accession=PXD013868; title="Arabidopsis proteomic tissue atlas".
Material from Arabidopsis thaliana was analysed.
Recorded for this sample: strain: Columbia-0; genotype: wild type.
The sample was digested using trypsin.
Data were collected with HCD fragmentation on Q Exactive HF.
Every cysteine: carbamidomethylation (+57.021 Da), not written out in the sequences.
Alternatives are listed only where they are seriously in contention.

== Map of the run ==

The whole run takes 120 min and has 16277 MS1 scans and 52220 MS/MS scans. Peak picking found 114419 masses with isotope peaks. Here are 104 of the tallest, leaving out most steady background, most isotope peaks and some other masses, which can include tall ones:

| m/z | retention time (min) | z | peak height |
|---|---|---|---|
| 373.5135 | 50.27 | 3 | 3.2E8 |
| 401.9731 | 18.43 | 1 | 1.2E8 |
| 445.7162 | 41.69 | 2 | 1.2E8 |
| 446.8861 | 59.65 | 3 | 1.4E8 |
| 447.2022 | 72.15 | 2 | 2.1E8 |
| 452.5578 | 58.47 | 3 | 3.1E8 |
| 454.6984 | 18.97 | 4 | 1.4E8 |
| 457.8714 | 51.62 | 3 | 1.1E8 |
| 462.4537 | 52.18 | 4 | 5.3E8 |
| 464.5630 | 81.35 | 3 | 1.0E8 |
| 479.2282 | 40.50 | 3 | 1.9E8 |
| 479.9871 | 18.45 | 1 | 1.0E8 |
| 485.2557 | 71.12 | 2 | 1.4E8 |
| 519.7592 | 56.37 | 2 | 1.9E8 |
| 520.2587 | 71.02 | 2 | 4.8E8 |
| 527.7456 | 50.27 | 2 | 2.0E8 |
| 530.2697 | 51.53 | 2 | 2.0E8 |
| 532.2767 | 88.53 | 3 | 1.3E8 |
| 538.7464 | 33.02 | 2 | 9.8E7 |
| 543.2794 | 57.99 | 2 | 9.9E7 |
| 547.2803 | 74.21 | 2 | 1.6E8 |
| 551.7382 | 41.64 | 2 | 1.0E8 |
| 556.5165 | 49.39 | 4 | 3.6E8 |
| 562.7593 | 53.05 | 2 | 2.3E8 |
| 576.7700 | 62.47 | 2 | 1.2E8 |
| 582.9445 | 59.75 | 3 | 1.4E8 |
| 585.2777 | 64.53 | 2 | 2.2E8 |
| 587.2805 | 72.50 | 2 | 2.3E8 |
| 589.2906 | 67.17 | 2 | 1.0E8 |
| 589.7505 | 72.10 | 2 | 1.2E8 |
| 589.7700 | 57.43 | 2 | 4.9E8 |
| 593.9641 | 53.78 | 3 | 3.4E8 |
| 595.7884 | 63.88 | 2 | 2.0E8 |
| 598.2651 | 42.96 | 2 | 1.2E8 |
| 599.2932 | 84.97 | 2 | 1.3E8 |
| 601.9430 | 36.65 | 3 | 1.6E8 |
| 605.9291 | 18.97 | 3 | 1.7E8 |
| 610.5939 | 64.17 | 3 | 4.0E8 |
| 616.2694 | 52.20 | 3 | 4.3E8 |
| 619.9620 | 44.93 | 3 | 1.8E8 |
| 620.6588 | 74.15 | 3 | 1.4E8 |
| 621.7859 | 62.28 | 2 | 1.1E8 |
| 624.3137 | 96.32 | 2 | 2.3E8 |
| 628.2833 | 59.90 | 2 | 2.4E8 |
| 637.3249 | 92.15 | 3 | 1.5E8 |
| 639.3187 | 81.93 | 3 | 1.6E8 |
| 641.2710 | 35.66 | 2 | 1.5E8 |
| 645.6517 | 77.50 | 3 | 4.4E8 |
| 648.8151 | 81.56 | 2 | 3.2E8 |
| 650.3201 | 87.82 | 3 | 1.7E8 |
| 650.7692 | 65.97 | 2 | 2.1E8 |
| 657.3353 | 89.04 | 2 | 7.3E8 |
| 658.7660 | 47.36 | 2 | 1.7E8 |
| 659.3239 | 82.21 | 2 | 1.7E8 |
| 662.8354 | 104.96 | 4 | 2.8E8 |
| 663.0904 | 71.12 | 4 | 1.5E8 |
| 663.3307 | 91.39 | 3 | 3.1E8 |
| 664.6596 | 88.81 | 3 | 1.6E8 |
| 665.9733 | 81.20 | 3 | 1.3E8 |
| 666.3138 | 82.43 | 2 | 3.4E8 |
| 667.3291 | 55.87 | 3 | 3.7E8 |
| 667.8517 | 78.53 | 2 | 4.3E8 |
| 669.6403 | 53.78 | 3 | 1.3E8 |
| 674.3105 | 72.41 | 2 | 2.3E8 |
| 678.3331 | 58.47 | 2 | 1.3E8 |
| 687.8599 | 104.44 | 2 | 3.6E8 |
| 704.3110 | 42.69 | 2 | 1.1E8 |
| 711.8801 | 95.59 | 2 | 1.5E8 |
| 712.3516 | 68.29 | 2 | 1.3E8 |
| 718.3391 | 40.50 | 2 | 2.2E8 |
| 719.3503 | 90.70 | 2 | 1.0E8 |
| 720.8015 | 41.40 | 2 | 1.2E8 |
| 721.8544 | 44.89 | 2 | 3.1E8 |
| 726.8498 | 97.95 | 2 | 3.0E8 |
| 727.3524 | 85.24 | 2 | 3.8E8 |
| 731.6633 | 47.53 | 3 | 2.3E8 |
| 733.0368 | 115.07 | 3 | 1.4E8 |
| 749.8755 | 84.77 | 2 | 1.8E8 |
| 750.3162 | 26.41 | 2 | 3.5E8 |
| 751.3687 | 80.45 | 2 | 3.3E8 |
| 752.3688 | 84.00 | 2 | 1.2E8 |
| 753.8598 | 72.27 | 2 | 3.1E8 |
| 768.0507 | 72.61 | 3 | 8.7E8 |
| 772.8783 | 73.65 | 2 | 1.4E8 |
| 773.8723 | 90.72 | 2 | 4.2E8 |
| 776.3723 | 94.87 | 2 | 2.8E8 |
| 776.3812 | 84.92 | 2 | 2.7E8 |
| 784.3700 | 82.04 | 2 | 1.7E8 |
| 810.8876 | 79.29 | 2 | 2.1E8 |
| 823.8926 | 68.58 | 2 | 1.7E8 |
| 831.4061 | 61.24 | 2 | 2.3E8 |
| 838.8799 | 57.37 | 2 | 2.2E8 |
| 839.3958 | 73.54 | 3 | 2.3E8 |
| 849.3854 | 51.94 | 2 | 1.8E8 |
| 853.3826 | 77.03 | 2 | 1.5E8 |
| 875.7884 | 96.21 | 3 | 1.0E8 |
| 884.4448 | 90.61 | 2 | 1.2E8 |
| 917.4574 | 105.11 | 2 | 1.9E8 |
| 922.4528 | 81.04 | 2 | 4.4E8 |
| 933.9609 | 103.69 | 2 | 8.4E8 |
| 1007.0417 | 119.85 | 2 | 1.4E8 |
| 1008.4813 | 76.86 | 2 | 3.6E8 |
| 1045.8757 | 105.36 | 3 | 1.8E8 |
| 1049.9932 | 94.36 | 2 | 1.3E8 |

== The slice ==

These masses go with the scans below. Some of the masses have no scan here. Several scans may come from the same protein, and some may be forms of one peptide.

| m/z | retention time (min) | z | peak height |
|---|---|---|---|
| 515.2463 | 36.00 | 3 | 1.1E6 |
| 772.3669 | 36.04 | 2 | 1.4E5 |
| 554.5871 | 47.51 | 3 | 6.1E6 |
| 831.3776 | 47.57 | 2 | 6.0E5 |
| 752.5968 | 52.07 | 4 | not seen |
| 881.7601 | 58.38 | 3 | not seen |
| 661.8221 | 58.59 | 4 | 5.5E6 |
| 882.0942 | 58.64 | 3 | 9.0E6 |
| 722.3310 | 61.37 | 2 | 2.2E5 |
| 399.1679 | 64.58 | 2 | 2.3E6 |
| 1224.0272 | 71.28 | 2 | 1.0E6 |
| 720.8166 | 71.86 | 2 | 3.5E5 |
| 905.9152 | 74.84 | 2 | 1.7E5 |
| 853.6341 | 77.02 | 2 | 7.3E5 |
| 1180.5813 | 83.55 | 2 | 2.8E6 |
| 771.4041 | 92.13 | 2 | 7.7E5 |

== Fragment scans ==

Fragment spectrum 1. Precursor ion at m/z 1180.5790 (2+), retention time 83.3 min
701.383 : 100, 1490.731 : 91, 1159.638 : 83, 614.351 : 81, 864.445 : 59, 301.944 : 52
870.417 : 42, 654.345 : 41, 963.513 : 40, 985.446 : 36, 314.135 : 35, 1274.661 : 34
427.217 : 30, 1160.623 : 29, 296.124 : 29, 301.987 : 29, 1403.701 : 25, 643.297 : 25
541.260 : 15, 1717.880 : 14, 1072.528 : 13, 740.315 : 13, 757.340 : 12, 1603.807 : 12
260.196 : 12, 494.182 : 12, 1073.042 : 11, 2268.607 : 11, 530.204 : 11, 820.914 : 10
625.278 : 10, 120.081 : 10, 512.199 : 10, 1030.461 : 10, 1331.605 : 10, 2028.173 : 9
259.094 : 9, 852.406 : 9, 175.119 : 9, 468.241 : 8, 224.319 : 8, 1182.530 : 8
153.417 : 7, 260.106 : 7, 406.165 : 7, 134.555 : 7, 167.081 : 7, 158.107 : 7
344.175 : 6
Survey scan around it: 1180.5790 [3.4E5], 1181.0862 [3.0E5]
Sequence: SEPSELNISEDPVVYSPQEIK
Match probability: 0.99
Source protein: Phosphatidylinositol-3-phosphatase SAC1 (SAC1, Q7XZU3)
Matched peaks: 701.383 y6, 1490.731 y13, 1159.638 y10, 614.351 y5, 864.445 y7, 870.417 b8, 654.345 int PSELNI, 963.513 y8, 314.135 b3, 1274.661 y11, 427.217 int PSEL, 296.124 b3-H2O, 1403.701 y12, 643.297 b6, 541.260 int PSELN, 1717.880 y15, 1072.528 y19^2, 740.315 b7-NH3, 757.340 b7, 1603.807 y14, 260.196 y2, 530.204 b5, 625.278 b6-H2O, 512.199 b5-H2O, 852.406 b8-H2O

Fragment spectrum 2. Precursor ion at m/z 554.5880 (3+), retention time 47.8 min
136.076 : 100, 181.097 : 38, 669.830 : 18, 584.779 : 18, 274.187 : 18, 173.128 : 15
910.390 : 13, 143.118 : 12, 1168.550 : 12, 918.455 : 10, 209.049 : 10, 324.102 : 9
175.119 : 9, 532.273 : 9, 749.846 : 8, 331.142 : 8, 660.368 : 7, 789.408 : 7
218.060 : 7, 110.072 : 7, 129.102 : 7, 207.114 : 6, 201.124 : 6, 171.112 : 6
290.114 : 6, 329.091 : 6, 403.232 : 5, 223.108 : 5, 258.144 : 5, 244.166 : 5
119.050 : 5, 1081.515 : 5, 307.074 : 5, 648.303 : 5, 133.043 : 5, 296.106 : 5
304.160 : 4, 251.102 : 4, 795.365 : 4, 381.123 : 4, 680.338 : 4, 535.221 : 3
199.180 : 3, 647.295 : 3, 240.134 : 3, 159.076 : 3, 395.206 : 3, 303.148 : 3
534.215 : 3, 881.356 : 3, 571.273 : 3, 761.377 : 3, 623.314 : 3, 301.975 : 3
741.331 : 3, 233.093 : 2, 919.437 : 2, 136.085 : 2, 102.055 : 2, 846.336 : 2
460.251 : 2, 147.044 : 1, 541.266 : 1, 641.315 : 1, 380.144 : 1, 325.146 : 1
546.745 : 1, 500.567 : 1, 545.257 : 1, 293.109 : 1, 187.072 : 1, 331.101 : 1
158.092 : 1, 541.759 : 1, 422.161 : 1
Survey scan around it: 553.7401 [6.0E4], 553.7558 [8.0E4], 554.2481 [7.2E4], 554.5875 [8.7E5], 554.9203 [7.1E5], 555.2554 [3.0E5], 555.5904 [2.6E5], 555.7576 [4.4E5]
Sequence: YCGISYEEKEEVR
Match probability: 0.99
Source protein: 3'-5' exonuclease domain-containing protein / K homology domain-containing protein / KH domain-containing protein (At2g25910, A0A654EXC5)
Matched peaks: 136.076 Imm-Y, 669.830 y11^2, 584.779 y9^2, 274.187 y2, 173.128 int IS-CO, 143.118 int GI-CO, 1168.550 y9, 918.455 y7, 324.102 b2, 175.119 y1, 532.273 y4, 749.846 y12^2, 331.142 int CGI, 660.368 y5, 789.408 y6, 218.060 int CG, 201.124 int IS, 171.112 int GI, 403.232 y3, 223.108 int SY-CO, 258.144 int EK, 1081.515 y8, 133.043 Imm-C(cam), 296.106 a2, 251.102 int SY, 381.123 b3, 240.134 int EK-H2O, 395.206 y6^2, 741.331 y12-NH3^2, 233.093 int SY-H2O, 102.055 Imm-E, 541.266 y8^2, 641.315 y10^2, 380.144 int SYE, 158.092 y1-NH3

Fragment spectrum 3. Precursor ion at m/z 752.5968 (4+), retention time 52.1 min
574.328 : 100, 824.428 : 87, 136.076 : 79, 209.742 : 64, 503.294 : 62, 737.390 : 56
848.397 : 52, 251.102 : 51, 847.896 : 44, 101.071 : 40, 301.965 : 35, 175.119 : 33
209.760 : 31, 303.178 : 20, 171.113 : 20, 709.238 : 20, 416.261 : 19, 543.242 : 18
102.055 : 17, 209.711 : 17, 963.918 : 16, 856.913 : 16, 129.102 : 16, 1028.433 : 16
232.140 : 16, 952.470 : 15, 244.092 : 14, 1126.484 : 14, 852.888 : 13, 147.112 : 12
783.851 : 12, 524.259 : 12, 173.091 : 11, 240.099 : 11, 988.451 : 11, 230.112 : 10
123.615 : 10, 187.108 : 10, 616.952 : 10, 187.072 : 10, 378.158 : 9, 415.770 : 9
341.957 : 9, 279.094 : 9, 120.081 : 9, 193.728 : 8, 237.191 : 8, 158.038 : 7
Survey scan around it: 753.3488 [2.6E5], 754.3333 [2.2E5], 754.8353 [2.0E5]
Sequence: TALSTHREEPEDEASSGEQQSYASLAGR selected as M+1
Match probability: 0.65
Next best: TALSTHREEPEDEASSGEQ[+0.9840]QSYASLAGR, 0.25
The 1 Da shift has two readings: isotope or deamidation.
Source protein: Pumilio homolog 5 (APUM5, Q9LJX4)
Matched peaks (top candidate): 574.328 y6, 824.428 y8, 136.076 Imm-Y, 503.294 y5, 737.390 y7, 251.102 int SY, 101.071 Imm-Q, 175.119 y1, 303.178 y3, 416.261 y4, 102.055 Imm-E, 963.918 b18^2, 232.140 y2, 952.470 y9, 1126.484 b21-H2O^2, 783.851 b14^2, 524.259 int THRE, 173.091 b2, 187.072 int GE

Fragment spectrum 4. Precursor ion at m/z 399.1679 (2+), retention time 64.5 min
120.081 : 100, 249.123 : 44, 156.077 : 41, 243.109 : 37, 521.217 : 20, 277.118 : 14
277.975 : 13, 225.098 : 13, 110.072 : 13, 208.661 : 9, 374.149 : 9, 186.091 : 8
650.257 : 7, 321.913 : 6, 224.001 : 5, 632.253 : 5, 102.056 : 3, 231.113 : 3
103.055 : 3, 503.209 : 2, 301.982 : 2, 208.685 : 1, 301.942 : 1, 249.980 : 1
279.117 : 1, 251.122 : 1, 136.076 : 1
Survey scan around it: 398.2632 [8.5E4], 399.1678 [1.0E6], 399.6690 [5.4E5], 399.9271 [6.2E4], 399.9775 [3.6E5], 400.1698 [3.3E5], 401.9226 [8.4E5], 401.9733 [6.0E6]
Sequence: unknown

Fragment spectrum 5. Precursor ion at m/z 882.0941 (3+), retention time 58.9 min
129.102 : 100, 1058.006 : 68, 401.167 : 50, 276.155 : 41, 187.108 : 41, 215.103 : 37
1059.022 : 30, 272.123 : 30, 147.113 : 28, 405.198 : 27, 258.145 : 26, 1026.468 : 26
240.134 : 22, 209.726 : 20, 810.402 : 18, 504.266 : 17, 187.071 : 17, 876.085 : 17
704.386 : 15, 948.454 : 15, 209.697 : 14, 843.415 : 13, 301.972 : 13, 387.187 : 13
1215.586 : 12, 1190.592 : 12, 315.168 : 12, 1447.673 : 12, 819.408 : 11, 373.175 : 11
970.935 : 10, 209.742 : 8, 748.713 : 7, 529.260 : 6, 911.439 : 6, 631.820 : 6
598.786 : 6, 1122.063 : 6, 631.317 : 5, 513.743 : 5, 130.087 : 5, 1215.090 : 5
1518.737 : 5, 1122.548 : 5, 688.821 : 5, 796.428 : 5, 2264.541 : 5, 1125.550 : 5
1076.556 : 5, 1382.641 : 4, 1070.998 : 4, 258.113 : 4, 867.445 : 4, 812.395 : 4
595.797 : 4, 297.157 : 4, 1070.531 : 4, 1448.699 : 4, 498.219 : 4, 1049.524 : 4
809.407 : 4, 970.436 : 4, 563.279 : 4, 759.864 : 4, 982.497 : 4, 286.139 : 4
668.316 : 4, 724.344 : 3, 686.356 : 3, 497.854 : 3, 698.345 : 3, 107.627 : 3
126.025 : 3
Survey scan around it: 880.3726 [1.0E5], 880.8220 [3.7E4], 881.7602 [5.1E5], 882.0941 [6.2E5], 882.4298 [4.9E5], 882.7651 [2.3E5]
Sequence: DVGEKPAVDDVAADANKEDTVVEEK selected as M+1
Match probability: 0.99
Source protein: RGG repeats nuclear RNA binding protein A (RGGA, O23523)
Matched peaks: 129.102 y1-H2O, 1058.006 y20^2, 401.167 b4, 276.155 y2, 187.108 a2, 215.103 b2, 272.123 b3, 147.113 y1, 405.198 y3, 258.145 y2-H2O, 1026.468 b10, 504.266 y4, 187.071 int GE, 876.085 p-NH3^3, 704.386 y6, 948.454 y8, 843.415 y24^3, 387.187 y3-H2O, 1215.586 y23^2 13C, 1190.592 y10, 315.168 int GEK, 1447.673 y13, 819.408 y7, 373.175 a4, 970.935 b19^2 13C, 529.260 b5, 911.439 b9, 631.820 y11^2 13C, 598.786 b12^2, 1122.063 y21^2, 631.317 y11^2, 513.743 b10^2, 130.087 y1-NH3, 1215.090 y23^2, 1518.737 y14, 688.821 y12^2, 796.428 b8, 1125.550 b11, 1076.556 y9, 1382.641 b14, 595.797 y10^2, 297.157 int GEK-H2O, 498.219 int PAVDD, 809.407 y15^2, 970.436 b19^2, 563.279 b11^2, 759.864 y14^2, 286.139 int VGE, 724.344 y13^2

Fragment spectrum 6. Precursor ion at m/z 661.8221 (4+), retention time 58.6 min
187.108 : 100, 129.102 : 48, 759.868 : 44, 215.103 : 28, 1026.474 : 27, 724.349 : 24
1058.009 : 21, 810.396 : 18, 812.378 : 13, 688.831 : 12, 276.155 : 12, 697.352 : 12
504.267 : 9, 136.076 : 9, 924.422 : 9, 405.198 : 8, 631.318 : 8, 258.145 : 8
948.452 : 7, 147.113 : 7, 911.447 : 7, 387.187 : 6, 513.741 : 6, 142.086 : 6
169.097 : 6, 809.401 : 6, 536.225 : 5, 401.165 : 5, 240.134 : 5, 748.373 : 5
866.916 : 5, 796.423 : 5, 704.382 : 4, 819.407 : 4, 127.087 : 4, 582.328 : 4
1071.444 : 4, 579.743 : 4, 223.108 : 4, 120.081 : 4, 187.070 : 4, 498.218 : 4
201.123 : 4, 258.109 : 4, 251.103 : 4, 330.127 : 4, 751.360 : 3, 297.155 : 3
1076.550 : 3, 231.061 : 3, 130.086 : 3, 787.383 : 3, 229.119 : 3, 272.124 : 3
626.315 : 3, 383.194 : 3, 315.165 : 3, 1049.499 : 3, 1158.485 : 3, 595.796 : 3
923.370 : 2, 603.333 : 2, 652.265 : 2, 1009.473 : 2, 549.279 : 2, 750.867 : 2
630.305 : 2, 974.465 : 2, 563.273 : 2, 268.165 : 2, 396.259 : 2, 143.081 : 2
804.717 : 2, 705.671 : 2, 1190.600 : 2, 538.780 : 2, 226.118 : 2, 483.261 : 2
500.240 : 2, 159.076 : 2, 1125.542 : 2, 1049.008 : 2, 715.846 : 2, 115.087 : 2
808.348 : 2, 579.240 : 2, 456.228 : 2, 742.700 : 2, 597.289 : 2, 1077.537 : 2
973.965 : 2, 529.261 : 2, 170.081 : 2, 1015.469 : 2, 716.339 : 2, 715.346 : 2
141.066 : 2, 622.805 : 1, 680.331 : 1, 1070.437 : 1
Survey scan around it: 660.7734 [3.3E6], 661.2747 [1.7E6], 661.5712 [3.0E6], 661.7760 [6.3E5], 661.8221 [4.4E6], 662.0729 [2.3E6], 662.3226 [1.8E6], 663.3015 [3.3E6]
Sequence: DVGEKPAVDDVAADANKEDTVVEEK selected as M+1
Match probability: 0.99
Source protein: RGG repeats nuclear RNA binding protein A (RGGA, O23523)
Matched peaks: 187.108 a2, 129.102 y1-H2O, 759.868 y14^2, 215.103 b2, 1026.474 b10, 724.349 y13^2, 1058.009 y20^2, 810.396 y23^3, 688.831 y12^2, 276.155 y2, 697.352 b7, 504.267 y4, 924.422 y17^2, 405.198 y3, 631.318 y11^2, 258.145 y2-H2O, 948.452 y8, 147.113 y1, 911.447 b9, 387.187 y3-H2O, 513.741 b10^2, 169.097 int PA, 809.401 y15^2, 401.165 b4, 748.373 y21^3, 866.916 y16^2, 796.423 b8, 704.382 y6, 819.407 y7, 187.070 int GE, 498.218 int PAVDD, 201.123 int TV, 258.109 int AAD, 330.127 int VDD, 751.360 y14-NH3^2, 297.155 int GEK-H2O, 1076.550 y9, 231.061 int DD, 130.086 y1-NH3, 229.119 int VE, 272.124 b3, 626.315 b6, 383.194 int PAVD, 315.165 int GEK, 1049.499 y20-NH3^2, 595.796 y10^2, 603.333 y5, 1009.473 y19^2, 750.867 y14-H2O^2, 974.465 y18^2 13C, 563.273 b11^2, 268.165 int PAV, 396.259 int KPAV, 143.081 int AA, 705.671 y20^3, 1190.600 y10, 538.780 y9^2, 159.076 int GE-CO, 1125.542 b11, 1049.008 y20-H2O^2, 715.846 y13-H2O^2 13C, 115.087 int AA-CO, 456.228 b9^2, 597.289 int PAVDDV, 973.965 y18^2, 529.261 b5, 715.346 y13-H2O^2, 622.805 y11-NH3^2, 680.331 b7-NH3

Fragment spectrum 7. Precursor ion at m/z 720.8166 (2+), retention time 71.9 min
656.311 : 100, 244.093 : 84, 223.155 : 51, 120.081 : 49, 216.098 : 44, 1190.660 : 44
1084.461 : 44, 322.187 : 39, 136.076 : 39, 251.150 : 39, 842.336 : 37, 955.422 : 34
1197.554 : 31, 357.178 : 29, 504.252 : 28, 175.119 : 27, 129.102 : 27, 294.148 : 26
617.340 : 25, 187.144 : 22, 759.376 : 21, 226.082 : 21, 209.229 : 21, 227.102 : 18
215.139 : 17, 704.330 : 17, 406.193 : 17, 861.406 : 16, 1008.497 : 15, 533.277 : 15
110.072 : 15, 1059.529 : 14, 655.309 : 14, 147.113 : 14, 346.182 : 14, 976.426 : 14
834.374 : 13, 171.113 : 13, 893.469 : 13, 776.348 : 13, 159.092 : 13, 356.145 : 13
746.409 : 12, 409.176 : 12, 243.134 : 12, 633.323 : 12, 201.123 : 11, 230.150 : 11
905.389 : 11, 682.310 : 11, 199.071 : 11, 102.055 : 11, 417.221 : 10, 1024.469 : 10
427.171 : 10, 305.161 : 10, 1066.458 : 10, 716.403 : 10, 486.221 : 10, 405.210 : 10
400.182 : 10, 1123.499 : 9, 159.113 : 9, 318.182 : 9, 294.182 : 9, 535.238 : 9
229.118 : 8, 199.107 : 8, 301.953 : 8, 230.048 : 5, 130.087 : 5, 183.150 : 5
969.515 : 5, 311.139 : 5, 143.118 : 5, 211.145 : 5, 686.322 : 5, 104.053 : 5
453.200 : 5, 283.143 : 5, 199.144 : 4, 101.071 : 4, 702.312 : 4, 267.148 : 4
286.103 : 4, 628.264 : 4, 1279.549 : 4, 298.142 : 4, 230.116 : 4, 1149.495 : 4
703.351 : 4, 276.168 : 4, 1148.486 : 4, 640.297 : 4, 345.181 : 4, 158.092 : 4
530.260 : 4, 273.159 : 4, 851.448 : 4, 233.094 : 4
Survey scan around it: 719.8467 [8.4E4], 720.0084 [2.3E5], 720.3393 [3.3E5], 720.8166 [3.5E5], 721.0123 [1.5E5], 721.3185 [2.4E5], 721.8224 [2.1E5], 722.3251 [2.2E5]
Sequence: NEIEICFESGDK
Match probability: 0.99
Source protein: Probable galactinol--sucrose galactosyltransferase 2 (RFS2, Q94A08)
Matched peaks: 244.093 b2, 120.081 Imm-F, 216.098 a2, 1084.461 y9, 842.336 y7, 955.422 y8, 1197.554 y10, 357.178 b3, 129.102 y1-H2O, 226.082 b2-H2O, 406.193 y4, 147.113 y1, 682.310 y6, 102.055 Imm-E, 1066.458 y9-H2O, 486.221 b4, 535.238 y5, 130.087 y1-NH3

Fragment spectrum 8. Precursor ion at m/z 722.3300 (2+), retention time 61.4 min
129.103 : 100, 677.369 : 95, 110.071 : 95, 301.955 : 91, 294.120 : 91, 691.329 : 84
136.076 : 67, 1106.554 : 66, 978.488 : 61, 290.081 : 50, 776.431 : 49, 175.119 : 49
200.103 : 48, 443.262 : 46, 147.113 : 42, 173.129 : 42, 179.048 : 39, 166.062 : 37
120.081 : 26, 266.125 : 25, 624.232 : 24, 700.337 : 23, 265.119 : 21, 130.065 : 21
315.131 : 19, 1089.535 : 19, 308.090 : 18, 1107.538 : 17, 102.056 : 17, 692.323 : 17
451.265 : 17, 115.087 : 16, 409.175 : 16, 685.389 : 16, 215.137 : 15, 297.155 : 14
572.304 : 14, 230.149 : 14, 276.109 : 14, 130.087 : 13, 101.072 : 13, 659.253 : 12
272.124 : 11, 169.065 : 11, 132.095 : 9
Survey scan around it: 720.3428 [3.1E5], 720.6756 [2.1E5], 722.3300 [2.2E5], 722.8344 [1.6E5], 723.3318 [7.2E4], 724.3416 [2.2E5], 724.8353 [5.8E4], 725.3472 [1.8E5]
Sequence: no reliable match

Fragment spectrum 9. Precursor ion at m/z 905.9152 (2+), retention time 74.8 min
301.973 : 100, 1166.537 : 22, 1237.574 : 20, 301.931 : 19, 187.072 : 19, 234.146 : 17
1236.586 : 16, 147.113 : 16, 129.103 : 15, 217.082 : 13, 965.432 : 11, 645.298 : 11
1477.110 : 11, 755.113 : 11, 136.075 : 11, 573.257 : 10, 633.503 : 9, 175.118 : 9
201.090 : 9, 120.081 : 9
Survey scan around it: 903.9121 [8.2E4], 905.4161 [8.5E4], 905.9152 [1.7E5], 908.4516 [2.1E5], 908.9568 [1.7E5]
Sequence: GEMQKAEMTQESNLSK
Match probability: 0.90
Source protein: Coiled-coil 90B-like protein (DUF1640) (F24M12.130, Q94F04)
Matched peaks: 1166.537 y10, 1237.574 y11, 187.072 b2, 234.146 y2, 147.113 y1, 129.103 y1-H2O, 645.298 b6

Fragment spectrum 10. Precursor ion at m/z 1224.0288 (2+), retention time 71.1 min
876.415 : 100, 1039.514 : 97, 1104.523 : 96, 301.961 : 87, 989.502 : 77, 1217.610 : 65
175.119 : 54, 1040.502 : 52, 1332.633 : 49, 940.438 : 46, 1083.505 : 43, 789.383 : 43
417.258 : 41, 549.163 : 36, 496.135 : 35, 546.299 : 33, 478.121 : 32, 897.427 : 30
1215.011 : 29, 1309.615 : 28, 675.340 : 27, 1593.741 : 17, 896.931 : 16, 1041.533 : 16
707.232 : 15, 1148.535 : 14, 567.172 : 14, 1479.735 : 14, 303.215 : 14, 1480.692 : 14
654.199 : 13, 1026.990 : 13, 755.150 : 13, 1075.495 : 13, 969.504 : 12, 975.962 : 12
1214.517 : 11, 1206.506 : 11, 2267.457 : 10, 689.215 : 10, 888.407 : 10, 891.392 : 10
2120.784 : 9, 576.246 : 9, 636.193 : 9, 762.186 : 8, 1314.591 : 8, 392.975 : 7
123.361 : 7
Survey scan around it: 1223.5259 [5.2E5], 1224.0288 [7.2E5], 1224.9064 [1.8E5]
Sequence: no reliable match

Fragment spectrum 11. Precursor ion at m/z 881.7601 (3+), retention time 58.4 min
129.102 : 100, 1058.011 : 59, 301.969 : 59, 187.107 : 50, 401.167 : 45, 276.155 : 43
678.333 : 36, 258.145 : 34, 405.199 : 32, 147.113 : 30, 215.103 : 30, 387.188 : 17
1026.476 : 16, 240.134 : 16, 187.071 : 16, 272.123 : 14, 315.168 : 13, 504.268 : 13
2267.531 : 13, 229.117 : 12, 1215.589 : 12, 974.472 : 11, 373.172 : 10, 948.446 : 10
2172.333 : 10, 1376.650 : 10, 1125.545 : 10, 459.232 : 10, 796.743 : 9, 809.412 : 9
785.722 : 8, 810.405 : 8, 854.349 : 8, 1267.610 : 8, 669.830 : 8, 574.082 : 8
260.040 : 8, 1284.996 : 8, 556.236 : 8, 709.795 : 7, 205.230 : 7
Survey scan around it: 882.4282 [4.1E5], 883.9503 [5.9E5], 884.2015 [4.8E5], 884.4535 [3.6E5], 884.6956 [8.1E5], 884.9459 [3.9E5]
Sequence: DVGEKPAVDDVAADANKEDTVVEEK
Match probability: 0.99
Source protein: RGG repeats nuclear RNA binding protein A (RGGA, O23523)
Matched peaks: 129.102 y1-H2O, 1058.011 y20^2, 187.107 a2, 401.167 b4, 276.155 y2, 258.145 y2-H2O, 405.199 y3, 147.113 y1, 215.103 b2, 387.188 y3-H2O, 1026.476 b10, 187.071 int GE, 272.123 b3, 315.168 int GEK, 504.268 y4, 229.117 int VE, 373.172 a4, 948.446 y8, 1376.650 y12, 1125.545 b11, 809.412 y15^2, 1267.610 b13

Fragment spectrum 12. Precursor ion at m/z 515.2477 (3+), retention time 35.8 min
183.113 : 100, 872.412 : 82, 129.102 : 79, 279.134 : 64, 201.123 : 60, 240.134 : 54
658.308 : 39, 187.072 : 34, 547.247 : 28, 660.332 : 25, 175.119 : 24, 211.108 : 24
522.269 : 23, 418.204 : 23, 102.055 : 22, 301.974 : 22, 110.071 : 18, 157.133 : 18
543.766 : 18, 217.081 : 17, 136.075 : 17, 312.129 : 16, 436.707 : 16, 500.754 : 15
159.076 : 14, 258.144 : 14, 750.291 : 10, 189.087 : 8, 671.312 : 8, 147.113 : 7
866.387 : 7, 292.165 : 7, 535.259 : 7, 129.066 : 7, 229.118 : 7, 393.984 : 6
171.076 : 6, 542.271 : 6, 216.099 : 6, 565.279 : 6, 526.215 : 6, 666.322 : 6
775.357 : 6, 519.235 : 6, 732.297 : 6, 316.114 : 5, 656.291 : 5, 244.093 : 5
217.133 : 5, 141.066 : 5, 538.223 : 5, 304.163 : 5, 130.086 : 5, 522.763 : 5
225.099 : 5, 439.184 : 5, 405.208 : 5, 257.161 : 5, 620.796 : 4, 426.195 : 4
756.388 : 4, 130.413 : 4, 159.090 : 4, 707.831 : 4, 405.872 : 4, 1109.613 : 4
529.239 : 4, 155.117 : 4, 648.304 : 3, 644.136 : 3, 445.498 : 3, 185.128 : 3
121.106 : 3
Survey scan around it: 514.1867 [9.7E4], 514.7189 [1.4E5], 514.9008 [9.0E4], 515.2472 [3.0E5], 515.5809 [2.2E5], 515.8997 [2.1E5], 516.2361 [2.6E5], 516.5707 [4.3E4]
Sequence: EVGEEKPDLENER
Match probability: 0.99
Source protein: At2g44430 (At2g44430, O64877)
Matched peaks: 872.412 y7, 201.123 a2, 658.308 y11^2, 547.247 y4, 660.332 y5, 175.119 y1, 211.108 b2-H2O, 418.204 y3, 102.055 a1, 436.707 y7^2, 500.754 y8^2, 258.144 a3, 866.387 b8-H2O, 229.118 b2, 565.279 y9^2, 526.215 b5-H2O, 775.357 y6, 316.114 int GEE, 304.163 y2, 620.796 b11^2, 529.239 y4-H2O

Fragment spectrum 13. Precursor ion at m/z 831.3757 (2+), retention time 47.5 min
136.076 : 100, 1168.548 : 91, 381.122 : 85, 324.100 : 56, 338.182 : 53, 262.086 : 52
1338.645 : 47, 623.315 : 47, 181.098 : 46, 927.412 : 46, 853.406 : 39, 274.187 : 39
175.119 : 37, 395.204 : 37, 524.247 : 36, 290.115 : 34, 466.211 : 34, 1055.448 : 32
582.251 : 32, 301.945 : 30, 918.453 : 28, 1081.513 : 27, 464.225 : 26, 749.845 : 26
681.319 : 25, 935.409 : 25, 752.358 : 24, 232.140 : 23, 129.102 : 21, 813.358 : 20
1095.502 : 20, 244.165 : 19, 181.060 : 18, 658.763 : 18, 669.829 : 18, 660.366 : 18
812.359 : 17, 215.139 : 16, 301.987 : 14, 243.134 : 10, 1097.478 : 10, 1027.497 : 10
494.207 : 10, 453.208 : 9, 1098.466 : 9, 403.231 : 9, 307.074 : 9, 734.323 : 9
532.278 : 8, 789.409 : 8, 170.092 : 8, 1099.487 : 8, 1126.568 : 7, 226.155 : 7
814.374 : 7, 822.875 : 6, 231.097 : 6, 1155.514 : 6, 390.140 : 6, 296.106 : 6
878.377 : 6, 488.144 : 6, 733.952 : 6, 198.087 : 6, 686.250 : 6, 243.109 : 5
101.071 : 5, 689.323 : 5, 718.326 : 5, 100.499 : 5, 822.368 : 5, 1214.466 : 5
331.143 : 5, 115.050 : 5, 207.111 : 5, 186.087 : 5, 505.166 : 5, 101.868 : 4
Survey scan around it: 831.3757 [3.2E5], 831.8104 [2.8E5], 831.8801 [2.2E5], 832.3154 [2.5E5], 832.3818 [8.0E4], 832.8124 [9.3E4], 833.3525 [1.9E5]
The same neutral mass as scan 2, in a different charge state and at about the same time. The peaks in common include scan 2's y5, y6, y6^2, y7, y8, y9, y11^2 and y12^2.
Sequence: YCGISYEEKEEVR
Match probability: 0.99
Source protein: 3'-5' exonuclease domain-containing protein / K homology domain-containing protein / KH domain-containing protein (At2g25910, A0A654EXC5)
Matched peaks: 136.076 Imm-Y, 1168.548 y9, 381.122 b3, 324.100 b2, 1338.645 y11, 274.187 y2, 175.119 y1, 395.204 y6^2, 466.211 a4, 918.453 y7, 1081.513 y8, 749.845 y12^2, 669.829 y11^2, 660.366 y5, 494.207 b4, 403.231 y3, 789.409 y6, 822.875 p-H2O^2 13C, 296.106 a2, 822.368 p-H2O^2, 331.143 int CGI

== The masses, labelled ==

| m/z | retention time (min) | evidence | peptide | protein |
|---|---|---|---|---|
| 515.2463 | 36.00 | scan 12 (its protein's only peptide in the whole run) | EVGEEKPDLENER | At2g44430 (O64877) (rests on one peptide) |
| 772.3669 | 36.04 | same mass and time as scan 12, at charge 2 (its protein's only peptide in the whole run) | EVGEEKPDLENER | At2g44430 (O64877) (rests on one peptide) |
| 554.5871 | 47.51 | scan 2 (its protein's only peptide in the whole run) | YCGISYEEKEEVR | 3'-5' exonuclease domain-containing protein / K homology domain-containing protein / KH domain-containing protein (A0A654EXC5) (rests on one peptide) |
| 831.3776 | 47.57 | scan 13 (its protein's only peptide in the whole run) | YCGISYEEKEEVR | 3'-5' exonuclease domain-containing protein / K homology domain-containing protein / KH domain-containing protein (A0A654EXC5) (rests on one peptide) |
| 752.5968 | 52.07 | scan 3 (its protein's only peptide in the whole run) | TALSTHREEPEDEASSGEQQSYASLAGR selected as M+1 (uncertain) | APUM5 (rests on one peptide) |
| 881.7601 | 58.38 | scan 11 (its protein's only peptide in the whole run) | DVGEKPAVDDVAADANKEDTVVEEK | RGGA (rests on one peptide) |
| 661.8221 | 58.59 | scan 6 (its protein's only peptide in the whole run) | DVGEKPAVDDVAADANKEDTVVEEK selected as M+1 | RGGA (rests on one peptide) |
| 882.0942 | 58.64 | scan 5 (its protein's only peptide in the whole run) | DVGEKPAVDDVAADANKEDTVVEEK selected as M+1 | RGGA (rests on one peptide) |
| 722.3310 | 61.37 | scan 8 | no label | - |
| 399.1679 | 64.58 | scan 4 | no label | - |
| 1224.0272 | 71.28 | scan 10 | no label | - |
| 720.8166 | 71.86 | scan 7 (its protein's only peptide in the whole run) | NEIEICFESGDK | RFS2 (rests on one peptide) |
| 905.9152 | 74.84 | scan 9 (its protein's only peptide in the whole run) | GEMQKAEMTQESNLSK | F24M12.130 (rests on one peptide) |
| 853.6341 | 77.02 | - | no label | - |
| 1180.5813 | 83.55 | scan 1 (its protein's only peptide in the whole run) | SEPSELNISEDPVVYSPQEIK | SAC1 (rests on one peptide) |
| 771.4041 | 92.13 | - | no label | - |